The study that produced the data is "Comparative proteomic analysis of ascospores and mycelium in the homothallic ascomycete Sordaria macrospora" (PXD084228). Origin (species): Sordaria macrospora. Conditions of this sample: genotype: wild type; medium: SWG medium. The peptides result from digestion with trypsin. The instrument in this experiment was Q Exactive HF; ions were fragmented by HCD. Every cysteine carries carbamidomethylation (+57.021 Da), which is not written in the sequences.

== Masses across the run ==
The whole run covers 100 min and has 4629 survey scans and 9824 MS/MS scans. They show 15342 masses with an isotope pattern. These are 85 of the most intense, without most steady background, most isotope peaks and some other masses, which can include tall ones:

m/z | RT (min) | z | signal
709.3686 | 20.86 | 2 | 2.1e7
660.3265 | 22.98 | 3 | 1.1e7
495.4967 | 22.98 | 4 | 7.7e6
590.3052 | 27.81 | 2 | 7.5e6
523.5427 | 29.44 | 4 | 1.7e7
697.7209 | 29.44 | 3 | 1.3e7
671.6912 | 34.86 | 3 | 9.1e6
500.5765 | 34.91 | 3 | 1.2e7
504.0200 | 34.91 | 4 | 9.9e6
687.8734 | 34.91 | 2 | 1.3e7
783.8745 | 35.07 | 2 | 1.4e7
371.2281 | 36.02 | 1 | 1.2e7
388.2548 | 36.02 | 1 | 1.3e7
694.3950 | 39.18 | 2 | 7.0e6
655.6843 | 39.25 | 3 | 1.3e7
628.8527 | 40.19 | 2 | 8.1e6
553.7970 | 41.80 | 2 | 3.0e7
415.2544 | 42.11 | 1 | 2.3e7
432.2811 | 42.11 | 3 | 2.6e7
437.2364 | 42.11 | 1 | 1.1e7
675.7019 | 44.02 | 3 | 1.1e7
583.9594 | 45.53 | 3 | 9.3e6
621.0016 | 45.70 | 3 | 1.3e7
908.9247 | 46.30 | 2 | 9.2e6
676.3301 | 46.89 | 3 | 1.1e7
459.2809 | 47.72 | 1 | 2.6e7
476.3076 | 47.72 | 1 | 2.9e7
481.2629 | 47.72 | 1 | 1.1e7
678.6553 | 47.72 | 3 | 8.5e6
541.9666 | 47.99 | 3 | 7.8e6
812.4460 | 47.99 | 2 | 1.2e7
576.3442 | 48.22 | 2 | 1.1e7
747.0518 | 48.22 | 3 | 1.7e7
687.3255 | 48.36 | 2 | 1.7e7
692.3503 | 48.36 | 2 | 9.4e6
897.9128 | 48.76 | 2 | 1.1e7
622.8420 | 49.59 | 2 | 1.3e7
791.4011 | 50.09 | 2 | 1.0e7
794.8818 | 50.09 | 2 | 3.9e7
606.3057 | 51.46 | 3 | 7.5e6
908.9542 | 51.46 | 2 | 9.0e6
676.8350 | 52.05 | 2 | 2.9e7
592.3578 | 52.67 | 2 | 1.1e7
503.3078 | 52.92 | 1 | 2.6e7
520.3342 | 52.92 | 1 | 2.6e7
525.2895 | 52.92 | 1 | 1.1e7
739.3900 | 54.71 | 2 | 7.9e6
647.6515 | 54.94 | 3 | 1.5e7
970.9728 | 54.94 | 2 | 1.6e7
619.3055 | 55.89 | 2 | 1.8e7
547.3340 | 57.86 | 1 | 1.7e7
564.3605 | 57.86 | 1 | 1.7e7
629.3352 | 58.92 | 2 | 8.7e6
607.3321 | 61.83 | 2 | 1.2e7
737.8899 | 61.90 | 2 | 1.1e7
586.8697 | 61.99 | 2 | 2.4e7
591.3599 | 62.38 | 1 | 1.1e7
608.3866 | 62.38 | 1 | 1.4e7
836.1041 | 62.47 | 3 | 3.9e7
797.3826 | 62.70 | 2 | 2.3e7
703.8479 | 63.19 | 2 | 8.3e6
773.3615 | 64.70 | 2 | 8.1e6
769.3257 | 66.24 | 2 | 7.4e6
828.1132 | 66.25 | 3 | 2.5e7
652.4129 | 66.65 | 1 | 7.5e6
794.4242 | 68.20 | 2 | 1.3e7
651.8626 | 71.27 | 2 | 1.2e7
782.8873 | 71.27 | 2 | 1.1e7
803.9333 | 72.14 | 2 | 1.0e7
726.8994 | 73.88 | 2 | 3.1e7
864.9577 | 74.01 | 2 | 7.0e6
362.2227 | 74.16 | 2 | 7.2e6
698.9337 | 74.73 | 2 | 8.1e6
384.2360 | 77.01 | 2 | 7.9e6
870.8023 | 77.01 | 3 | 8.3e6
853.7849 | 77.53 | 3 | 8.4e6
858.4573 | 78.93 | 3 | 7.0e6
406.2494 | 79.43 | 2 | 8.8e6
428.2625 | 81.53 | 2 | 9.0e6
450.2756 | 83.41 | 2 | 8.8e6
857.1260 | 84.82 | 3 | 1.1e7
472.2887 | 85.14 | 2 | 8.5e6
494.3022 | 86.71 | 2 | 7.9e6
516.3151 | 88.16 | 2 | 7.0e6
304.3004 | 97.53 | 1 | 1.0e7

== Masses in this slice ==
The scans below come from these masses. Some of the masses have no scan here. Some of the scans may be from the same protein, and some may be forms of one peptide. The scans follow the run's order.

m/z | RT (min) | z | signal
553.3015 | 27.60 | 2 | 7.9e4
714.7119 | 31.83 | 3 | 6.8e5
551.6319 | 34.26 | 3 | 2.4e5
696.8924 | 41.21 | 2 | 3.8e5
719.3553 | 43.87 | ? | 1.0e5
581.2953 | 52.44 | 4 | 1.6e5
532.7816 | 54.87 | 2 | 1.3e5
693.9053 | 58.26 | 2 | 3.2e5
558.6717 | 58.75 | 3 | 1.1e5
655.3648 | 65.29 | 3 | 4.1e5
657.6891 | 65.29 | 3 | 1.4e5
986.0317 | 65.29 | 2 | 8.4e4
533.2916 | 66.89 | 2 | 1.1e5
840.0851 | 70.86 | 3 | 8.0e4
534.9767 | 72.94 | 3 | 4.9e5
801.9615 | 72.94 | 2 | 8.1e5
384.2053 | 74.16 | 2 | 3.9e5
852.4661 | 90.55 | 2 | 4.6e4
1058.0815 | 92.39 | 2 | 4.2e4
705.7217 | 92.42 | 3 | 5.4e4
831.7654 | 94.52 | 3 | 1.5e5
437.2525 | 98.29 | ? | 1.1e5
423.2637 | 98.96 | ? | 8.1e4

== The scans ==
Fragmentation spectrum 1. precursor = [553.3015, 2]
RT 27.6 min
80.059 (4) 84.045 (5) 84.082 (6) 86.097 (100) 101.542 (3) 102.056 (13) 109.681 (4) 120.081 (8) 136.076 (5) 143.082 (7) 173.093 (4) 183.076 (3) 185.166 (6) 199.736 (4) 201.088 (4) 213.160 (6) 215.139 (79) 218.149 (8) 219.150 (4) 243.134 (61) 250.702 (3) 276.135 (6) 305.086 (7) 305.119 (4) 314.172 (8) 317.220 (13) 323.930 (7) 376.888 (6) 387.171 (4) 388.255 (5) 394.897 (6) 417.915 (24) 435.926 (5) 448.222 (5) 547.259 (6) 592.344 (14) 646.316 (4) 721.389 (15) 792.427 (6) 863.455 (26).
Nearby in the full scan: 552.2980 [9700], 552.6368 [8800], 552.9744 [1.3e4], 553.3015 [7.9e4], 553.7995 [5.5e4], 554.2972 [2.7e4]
Putative peptide: LEAAEGFAVAK
Estimated probability: 0.99
Next best: none close
Source protein: DUF1760-domain-containing protein (SMACR_06706, A0A8S8ZS71)
Annotation:
E-H2O immonium 84.045
K-NH3 immonium 84.082
L/I immonium 86.097
E immonium 102.056
F immonium 120.081
int AA 143.082
int EA-CO 173.093
int EA-H2O 183.076
int EA 201.088
a2 215.139
y2 218.149
b2 243.134
int GFA 276.135
b3 314.172
y3 317.220
y4 388.255
y6 592.344
y7 721.389
y8 792.427
y9 863.455

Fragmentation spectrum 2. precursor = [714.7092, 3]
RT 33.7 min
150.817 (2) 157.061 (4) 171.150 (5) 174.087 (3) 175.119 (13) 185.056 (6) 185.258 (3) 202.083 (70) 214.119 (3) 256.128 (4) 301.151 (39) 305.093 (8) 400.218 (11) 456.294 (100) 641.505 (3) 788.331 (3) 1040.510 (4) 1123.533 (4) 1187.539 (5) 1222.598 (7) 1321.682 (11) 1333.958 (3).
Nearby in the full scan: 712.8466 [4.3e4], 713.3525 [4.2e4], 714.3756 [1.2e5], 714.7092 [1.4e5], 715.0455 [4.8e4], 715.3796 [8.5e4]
Putative peptide: no confident match

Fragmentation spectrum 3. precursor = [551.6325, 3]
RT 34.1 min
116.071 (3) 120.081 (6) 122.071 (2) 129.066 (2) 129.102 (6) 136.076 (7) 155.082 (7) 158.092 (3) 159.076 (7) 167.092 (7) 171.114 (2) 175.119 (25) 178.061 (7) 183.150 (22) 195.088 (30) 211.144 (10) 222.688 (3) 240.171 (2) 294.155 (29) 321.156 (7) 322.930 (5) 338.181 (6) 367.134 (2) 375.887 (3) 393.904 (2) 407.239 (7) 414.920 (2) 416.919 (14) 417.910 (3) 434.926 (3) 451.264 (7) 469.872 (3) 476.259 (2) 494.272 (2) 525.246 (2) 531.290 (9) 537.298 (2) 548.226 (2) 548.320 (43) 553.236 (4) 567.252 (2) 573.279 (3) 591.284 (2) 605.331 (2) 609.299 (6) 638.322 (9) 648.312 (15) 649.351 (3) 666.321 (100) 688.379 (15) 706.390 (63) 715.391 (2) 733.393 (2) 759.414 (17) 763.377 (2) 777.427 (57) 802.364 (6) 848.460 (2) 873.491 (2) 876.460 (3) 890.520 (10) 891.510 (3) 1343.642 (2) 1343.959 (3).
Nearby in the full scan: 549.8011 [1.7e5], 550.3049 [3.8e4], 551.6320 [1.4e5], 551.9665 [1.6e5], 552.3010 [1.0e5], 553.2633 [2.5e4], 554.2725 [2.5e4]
Putative peptide: GHVLSDGPIAGTPLYR
Estimated probability: 0.99
Next best: none close
Source protein: Tr-type G domain-containing protein (SMACR_05788, A0A8S8ZHF0)
Annotation:
int AG 129.066
Y immonium 136.076
int GP 155.082
y1-NH3 158.092
int GT 159.076
a2 167.092
y1 175.119
int PI-CO 183.150
b2 195.088
int PI 211.144
b3 294.155
y2-NH3 321.156
y2 338.181
b4 407.239
y3 451.264
b5-H2O 476.259
b5 494.272
y4-NH3 531.290
y4 548.320
b6-H2O 591.284
b6 609.299
b7-H2O 648.312
b14-H2O++ 649.351
b7 666.321
y6-H2O 688.379
y6 706.390
y7-H2O 759.414
b8 763.377
y7 777.427
a9 848.460
y8-NH3 873.491
b9 876.460
y8 890.520

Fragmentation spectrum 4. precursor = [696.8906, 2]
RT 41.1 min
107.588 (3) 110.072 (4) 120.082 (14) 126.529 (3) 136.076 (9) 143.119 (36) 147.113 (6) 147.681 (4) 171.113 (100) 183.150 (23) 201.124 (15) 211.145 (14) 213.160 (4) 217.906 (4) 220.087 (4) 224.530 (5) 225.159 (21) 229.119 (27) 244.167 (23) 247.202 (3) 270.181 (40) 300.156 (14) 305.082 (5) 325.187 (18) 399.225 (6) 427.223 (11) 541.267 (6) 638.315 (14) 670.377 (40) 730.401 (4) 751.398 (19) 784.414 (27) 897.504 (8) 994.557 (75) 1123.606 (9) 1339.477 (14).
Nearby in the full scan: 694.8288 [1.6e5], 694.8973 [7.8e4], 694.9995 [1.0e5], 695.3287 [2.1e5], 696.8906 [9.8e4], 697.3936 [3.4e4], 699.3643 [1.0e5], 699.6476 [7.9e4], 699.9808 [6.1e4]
Putative peptide: VAVEPINPSELPK
Estimated probability: 0.99
Next best: none close
Source protein: Tr-type G domain-containing protein (SMACR_05788, A0A8S8ZHF0)
Annotation:
a2 143.119
y1 147.113
b2 171.113
int PI-CO 183.150
int VE-CO 201.124
int PI 211.145
int VE 229.119
y2 244.167
b3 270.181
int AVE 300.156
int PIN 325.187
b4 399.225
int PINPSE 638.315
y6 670.377
y7 784.414
y8 897.504
y9 994.557
y10 1123.606

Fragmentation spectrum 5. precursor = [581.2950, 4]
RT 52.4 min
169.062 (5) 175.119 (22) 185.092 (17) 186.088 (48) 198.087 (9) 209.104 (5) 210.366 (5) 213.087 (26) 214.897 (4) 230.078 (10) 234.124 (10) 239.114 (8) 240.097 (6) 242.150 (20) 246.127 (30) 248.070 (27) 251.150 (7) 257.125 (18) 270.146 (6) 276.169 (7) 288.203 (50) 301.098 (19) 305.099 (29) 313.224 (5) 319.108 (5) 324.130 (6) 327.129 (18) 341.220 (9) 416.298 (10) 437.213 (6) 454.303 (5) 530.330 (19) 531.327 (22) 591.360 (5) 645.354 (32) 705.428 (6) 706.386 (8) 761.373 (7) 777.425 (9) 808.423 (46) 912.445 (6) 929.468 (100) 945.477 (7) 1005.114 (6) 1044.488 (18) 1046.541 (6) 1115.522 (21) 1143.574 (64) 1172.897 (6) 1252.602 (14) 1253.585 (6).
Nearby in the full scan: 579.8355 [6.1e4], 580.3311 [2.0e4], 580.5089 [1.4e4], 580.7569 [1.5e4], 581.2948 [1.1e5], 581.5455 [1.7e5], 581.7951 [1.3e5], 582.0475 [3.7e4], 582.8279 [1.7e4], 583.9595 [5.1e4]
Putative peptide: NAASCLAGLVLHADPADDDRLK
Estimated probability: 0.90
Next best: none close
Source protein: DUF1760-domain-containing protein (SMACR_06706, A0A8S8ZS71)
Annotation:
b2-NH3 169.062
b2 186.088
b3-H2O 239.114
b3-NH3 240.097
int LAG 242.150
b3 257.125
int ASC-H2O 301.098
int ASC 319.108
int HAD 324.130
b4-NH3 327.129
int AGLV 341.220
y3 416.298
int LHAD 437.213
y4 531.327
y6 761.373
y8-NH3 912.445
y8 929.468
y9 1044.488
y10 1115.522
y11 1252.602

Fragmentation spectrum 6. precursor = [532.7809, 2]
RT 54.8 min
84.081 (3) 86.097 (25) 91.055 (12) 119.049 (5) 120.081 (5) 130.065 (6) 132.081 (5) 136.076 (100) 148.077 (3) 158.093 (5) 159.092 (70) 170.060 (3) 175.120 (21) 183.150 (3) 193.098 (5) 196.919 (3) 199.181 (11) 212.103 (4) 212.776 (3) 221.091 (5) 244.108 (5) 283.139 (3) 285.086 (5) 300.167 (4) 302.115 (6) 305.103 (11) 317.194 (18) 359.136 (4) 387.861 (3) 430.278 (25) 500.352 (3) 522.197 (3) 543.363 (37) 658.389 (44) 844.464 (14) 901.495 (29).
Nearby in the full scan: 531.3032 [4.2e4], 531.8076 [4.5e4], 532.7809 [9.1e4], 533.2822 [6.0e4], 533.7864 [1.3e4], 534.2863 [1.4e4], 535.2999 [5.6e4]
Putative peptide: YGWDLLAAR
Estimated probability: 0.99
Next best: none close
Source protein: Tr-type G domain-containing protein (SMACR_05788, A0A8S8ZHF0)
Annotation:
L/I immonium 86.097
Y immonium 136.076
y1-NH3 158.093
W immonium 159.092
y1 175.120
a2 193.098
b2 221.091
int GW 244.108
y3-NH3 300.167
int WD 302.115
y3 317.194
int GWD 359.136
y4 430.278
b4 522.197
y5 543.363
y6 658.389
y7 844.464
y8 901.495

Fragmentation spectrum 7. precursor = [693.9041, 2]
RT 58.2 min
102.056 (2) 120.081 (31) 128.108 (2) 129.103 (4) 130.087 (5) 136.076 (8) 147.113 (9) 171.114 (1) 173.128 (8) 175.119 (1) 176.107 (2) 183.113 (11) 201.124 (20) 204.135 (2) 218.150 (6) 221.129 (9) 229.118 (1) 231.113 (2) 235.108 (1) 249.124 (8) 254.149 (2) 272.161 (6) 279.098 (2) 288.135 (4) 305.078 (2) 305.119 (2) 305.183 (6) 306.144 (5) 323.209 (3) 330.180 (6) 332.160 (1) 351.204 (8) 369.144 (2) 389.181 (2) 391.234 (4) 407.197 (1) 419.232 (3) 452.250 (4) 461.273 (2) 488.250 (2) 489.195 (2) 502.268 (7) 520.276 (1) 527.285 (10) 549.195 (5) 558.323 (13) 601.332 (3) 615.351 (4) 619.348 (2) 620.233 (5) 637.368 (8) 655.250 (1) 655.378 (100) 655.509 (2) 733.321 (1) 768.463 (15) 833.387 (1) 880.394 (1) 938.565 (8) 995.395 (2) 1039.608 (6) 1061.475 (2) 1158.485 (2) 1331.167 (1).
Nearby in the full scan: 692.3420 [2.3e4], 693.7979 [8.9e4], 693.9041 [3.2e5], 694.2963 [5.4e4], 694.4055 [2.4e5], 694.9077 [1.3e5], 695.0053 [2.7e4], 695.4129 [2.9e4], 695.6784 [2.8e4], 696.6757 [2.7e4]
Putative peptide: VTFTGLLPPGVTGK
Estimated probability: 0.99
Next best: none close
Source protein: Homoaconitase, mitochondrial (SMACR_05116, A0A8S8ZMY5)
Annotation:
F immonium 120.081
y1-H2O 129.103
y1-NH3 130.087
y1 147.113
int GL 171.114
a2 173.128
b2-H2O 183.113
b2 201.124
y2 204.135
int TF-CO 221.129
int TF-H2O 231.113
int TF 249.124
int PGV 254.149
int TGL 272.161
int FTG-H2O 288.135
y3 305.183
int FTG 306.144
b3-H2O 330.180
int PPGV 351.204
int TFTG 407.197
int FTGL 419.232
int PPGVT 452.250
y5 461.273
b5-H2O 488.250
y6 558.323
b6-H2O 601.332
b6 619.348
y7-H2O 637.368
y7 655.378
y8 768.463
y10 938.565
y11 1039.608

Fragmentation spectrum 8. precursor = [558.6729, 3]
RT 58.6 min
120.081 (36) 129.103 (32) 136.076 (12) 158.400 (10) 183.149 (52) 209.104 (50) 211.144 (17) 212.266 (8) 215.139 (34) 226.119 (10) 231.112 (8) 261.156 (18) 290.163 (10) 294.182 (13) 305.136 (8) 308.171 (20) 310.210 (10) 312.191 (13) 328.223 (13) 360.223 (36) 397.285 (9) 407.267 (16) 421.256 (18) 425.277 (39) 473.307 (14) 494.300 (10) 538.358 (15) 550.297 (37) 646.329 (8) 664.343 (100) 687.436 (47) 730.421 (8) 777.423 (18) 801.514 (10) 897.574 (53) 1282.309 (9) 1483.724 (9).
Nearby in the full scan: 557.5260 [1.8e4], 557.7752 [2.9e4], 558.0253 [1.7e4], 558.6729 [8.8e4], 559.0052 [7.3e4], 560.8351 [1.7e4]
Putative peptide: HAVLENIPLTLIVNK
Estimated probability: 0.99
Next best: none close
Source protein: Tr-type G domain-containing protein (SMACR_05788, A0A8S8ZHF0)
Annotation:
y1-H2O 129.103
int IP-CO 183.149
b2 209.104
int IP 211.144
int LT 215.139
y2 261.156
b3-H2O 290.163
int PLT-H2O 294.182
b3 308.171
int LTL-H2O 310.210
int PLT 312.191
int LTL 328.223
y3 360.223
b4 421.256
int IPLT 425.277
y4 473.307
int PLTLI 538.358
b5 550.297
b6-H2O 646.329
b6 664.343
y6 687.436
b7 777.423
y8 897.574

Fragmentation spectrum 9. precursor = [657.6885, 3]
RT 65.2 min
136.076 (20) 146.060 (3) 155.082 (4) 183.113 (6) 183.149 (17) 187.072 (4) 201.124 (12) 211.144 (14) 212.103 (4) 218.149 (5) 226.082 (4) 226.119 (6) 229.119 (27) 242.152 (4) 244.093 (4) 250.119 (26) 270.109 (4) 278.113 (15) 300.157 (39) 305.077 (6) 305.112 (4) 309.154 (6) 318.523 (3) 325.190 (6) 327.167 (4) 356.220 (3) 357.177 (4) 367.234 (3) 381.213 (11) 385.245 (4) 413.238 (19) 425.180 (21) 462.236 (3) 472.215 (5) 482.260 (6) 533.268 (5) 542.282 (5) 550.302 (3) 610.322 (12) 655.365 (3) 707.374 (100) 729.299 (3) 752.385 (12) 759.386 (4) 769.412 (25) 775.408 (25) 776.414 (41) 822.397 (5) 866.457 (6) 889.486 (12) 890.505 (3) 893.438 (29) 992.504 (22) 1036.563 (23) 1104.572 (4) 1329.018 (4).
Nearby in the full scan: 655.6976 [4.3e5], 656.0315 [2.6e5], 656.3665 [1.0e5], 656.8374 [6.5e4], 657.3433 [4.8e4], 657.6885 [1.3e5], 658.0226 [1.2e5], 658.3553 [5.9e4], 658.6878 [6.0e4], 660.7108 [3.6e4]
Putative peptide: IDALLENPLVADPGATYAK
Estimated probability: 0.99
Next best: none close
Source protein: Homoaconitase, mitochondrial (SMACR_05116, A0A8S8ZMY5)
Annotation:
Y immonium 136.076
int PG 155.082
int PL-CO 183.149
int DA 187.072
a2 201.124
int PL 211.144
int NP 212.103
y2 218.149
int EN-H2O 226.082
int PGA 226.119
b2 229.119
int EN 244.093
int DPG 270.109
b3 300.157
int NPL 325.190
int PGAT 327.167
int LLE 356.220
int LEN 357.177
y3 381.213
a4 385.245
b4 413.238
y4 482.260
y6 610.322
b6 655.365
y7 707.374
b7-NH3 752.385
b7 769.412
y8 822.397
b8 866.457
y9 893.438
y10 992.504

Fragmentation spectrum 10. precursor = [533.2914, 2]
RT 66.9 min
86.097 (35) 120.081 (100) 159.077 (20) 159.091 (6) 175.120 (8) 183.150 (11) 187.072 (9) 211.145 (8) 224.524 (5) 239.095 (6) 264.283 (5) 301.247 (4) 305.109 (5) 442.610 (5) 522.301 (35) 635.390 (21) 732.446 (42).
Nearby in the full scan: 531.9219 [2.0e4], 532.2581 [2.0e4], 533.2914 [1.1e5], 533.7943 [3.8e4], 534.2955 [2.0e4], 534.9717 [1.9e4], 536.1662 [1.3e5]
Putative peptide: DAFPIFSIR
Estimated probability: 0.99
Next best: none close
Source protein: LEC14B protein (SMACR_09060, A0A8S9A7W0)
Annotation:
L/I immonium 86.097
F immonium 120.081
a2 159.077
y1 175.120
int PI-CO 183.150
b2 187.072
int PI 211.145
y4 522.301
y5 635.390
y6 732.446

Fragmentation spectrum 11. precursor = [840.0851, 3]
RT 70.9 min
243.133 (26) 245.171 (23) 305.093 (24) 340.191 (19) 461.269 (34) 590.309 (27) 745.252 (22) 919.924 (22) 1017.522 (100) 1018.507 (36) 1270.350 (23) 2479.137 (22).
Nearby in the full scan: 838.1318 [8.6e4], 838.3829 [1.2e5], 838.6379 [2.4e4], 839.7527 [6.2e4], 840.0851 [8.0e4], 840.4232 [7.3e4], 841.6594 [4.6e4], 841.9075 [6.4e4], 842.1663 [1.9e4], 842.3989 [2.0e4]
Putative peptide: NTITM(+15.99)VAEPLEDGIAQDIESGAVK with an M+1 precursor
Estimated probability: 0.45
Next best: N(+0.98)TITM(+15.99)VAEPLEDGIAQDIESGAVK (0.10)
Source protein: Tr-type G domain-containing protein (SMACR_05788, A0A8S8ZHF0), if the peptide is right
Annotation (first sequence):
int LE 243.133
y5 461.269
y6 590.309
y10 1017.522

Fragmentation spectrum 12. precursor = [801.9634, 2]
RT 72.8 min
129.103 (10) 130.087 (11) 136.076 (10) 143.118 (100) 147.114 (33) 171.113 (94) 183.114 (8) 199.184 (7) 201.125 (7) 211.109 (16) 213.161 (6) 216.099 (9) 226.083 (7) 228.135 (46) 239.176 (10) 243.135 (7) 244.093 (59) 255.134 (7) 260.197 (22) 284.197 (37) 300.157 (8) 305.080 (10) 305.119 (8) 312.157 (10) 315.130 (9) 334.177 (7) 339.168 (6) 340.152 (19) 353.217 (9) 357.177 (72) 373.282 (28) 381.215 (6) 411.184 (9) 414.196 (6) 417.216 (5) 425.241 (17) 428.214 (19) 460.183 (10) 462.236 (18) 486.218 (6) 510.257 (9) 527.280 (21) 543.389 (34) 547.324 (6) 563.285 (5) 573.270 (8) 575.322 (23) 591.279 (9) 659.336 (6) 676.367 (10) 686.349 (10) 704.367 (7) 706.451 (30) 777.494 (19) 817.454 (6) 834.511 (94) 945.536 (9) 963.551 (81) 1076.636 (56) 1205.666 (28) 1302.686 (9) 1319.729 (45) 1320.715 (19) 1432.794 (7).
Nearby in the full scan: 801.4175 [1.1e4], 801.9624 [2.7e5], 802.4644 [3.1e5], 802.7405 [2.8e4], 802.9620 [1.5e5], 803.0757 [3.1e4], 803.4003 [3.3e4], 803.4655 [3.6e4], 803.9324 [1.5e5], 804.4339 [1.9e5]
Putative peptide: AVINELEGAYGLLIK
Estimated probability: 0.99
Next best: none close
Source protein: glutamine--fructose-6-phosphate transaminase (isomerizing) (SMACR_00314, A0A8S9A5X9)
Annotation:
y1-H2O 129.103
y1-NH3 130.087
Y immonium 136.076
a2 143.118
y1 147.114
b2 171.113
int VI 213.161
int NE-CO 216.099
int NE-H2O 226.083
int IN 228.135
int EL 243.135
int NE 244.093
y2 260.197
b3 284.197
int LEG 300.157
int YGL 334.177
int INE-H2O 339.168
int INE 357.177
y3 373.282
b4-NH3 381.215
int NELE 486.218
b5-NH3 510.257
b5 527.280
y5 543.389
y6 706.451
y7 777.494
y8 834.511
y9-H2O 945.536
y9 963.551
y10 1076.636
y12-NH3 1302.686
y12 1319.729
y13 1432.794

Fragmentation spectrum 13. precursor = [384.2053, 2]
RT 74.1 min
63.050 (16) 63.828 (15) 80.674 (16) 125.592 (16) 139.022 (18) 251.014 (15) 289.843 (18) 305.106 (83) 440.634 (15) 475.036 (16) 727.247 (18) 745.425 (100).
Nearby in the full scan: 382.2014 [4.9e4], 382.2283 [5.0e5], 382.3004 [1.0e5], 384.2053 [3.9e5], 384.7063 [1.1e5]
Putative peptide: unassigned

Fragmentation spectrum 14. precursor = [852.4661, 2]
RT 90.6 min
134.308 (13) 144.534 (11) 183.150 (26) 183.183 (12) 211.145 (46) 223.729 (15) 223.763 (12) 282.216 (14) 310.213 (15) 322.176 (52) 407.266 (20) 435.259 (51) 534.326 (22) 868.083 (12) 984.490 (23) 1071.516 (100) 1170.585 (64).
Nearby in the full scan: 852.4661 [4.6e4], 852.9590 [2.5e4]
Putative peptide: (-17.03)-QIPLVVSGSFGNIFSR
Estimated probability: 0.90
Next best: none close
Source protein: Homoaconitase, mitochondrial (SMACR_05116, A0A8S8ZMY5)
Annotation:
int IP-CO 183.150
int IP 211.145
int PLV 310.213
b3 322.176
a4 407.266
b4 435.259
b5 534.326
y9 984.490
y10 1071.516
y11 1170.585

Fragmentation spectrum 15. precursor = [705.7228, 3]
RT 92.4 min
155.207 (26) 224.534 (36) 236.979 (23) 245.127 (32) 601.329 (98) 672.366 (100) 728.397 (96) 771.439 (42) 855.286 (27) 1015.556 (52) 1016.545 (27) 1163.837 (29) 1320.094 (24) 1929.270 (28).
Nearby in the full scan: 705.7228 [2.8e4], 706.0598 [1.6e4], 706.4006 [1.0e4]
Putative peptide: (-17.03)-QLYLNLSTLAPFVAGPNSVK
Estimated probability: 0.90
Next best: none close
Source protein: Homoaconitase, mitochondrial (SMACR_05116, A0A8S8ZMY5)
Annotation:
int PF 245.127
y6 601.329
y7 672.366
b6 728.397
y8 771.439
y10 1015.556

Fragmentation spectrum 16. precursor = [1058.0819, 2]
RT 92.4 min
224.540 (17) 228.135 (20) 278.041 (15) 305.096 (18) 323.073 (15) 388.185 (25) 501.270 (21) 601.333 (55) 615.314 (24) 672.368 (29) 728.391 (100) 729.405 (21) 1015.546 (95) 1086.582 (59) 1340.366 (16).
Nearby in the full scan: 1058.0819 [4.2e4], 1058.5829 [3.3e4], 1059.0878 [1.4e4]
Same neutral mass as scan 15, in a different charge state and at about the same time. Shared peaks include scan 15's b6, y6, y7 and y10.
Putative peptide: (-17.03)-QLYLNLSTLAPFVAGPNSVK
Estimated probability: 0.90
Next best: none close
Source protein: Homoaconitase, mitochondrial (SMACR_05116, A0A8S8ZMY5)
Annotation:
int LN 228.135
b3 388.185
b4 501.270
y6 601.333
b5 615.314
y7 672.368
b6 728.391
y10 1015.546
y11 1086.582

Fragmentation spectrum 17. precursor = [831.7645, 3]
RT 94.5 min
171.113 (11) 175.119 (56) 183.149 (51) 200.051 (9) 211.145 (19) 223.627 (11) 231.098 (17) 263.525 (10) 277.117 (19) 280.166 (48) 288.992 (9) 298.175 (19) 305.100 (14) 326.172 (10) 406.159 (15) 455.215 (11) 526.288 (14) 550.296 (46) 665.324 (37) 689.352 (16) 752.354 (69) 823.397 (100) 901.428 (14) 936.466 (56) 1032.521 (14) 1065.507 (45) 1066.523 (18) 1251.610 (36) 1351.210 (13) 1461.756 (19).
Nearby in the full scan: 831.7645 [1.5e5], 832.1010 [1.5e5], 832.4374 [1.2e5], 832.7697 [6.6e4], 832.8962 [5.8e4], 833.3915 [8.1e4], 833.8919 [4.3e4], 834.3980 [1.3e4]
Putative peptide: GIFEELTEIPISVELASDFLDR
Estimated probability: 0.99
Next best: none close
Source protein: glutamine--fructose-6-phosphate transaminase (isomerizing) (SMACR_00314, A0A8S9A5X9)
Annotation:
b2 171.113
y1 175.119
int IP-CO 183.149
int IP 211.145
int TE 231.098
int FE 277.117
int PIS-H2O 280.166
int PIS 298.175
int FEE 406.159
int PISVE 526.288
y4 550.296
y5 665.324
b6 689.352
y6 752.354
y7 823.397
b8-H2O 901.428
y8 936.466
b9 1032.521
y9 1065.507
y11 1251.610
y13 1461.756

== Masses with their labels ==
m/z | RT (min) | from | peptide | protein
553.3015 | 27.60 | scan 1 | LEAAEGFAVAK | DUF1760-domain-containing protein (A0A8S8ZS71)
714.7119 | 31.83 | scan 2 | unknown | -
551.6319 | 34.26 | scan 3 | GHVLSDGPIAGTPLYR | Tr-type G domain-containing protein (A0A8S8ZHF0)
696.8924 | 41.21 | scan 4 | VAVEPINPSELPK | Tr-type G domain-containing protein (A0A8S8ZHF0)
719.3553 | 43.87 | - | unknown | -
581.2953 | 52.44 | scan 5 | NAASCLAGLVLHADPADDDRLK | DUF1760-domain-containing protein (A0A8S8ZS71)
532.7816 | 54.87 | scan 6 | YGWDLLAAR | Tr-type G domain-containing protein (A0A8S8ZHF0)
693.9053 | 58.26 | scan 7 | VTFTGLLPPGVTGK | Homoaconitase, mitochondrial (A0A8S8ZMY5)
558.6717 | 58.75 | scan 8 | HAVLENIPLTLIVNK | Tr-type G domain-containing protein (A0A8S8ZHF0)
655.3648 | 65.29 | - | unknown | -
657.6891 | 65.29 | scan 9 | IDALLENPLVADPGATYAK | Homoaconitase, mitochondrial (A0A8S8ZMY5)
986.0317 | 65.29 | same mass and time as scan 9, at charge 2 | IDALLENPLVADPGATYAK | Homoaconitase, mitochondrial (A0A8S8ZMY5)
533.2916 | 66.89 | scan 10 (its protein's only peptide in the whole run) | DAFPIFSIR | LEC14B protein (A0A8S9A7W0) (rests on one peptide)
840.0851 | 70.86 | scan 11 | NTITM(+15.99)VAEPLEDGIAQDIESGAVK with an M+1 precursor (only a guess) | Tr-type G domain-containing protein (A0A8S8ZHF0), if the peptide is right
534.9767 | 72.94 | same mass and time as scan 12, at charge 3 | AVINELEGAYGLLIK | glutamine--fructose-6-phosphate transaminase (isomerizing) (A0A8S9A5X9)
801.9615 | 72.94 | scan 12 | AVINELEGAYGLLIK | glutamine--fructose-6-phosphate transaminase (isomerizing) (A0A8S9A5X9)
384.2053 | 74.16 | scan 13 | unknown | -
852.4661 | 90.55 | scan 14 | (-17.03)-QIPLVVSGSFGNIFSR | Homoaconitase, mitochondrial (A0A8S8ZMY5)
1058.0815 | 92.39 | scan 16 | (-17.03)-QLYLNLSTLAPFVAGPNSVK | Homoaconitase, mitochondrial (A0A8S8ZMY5)
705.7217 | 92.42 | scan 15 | (-17.03)-QLYLNLSTLAPFVAGPNSVK | Homoaconitase, mitochondrial (A0A8S8ZMY5)
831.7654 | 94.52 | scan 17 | GIFEELTEIPISVELASDFLDR | glutamine--fructose-6-phosphate transaminase (isomerizing) (A0A8S9A5X9)
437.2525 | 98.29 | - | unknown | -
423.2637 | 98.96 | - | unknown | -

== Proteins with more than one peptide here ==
- Scans 1 and 5: 2 peptides of DUF1760-domain-containing protein (SMACR_06706, A0A8S8ZS71). These scans cover residues 444-465 and 653-663 of its 663 residues.
- Scans 3, 4, 6 and 8: 4 peptides of Tr-type G domain-containing protein (SMACR_05788, A0A8S8ZHF0). These scans cover residues 256-270, 605-617, 737-745 and 870-885 of its 985 residues. Scan 11 may belong here too.
- Scans 7, 9, 14, 15 and 16: 4 peptides of Homoaconitase, mitochondrial (SMACR_05116, A0A8S8ZMY5). These scans cover residues 234-247, 336-374 and 677-692 of its 777 residues.
- Scans 12 and 17: 2 peptides of glutamine--fructose-6-phosphate transaminase (isomerizing) (SMACR_00314, A0A8S9A5X9). These scans cover residues 166-180 and 404-425 of its 700 residues.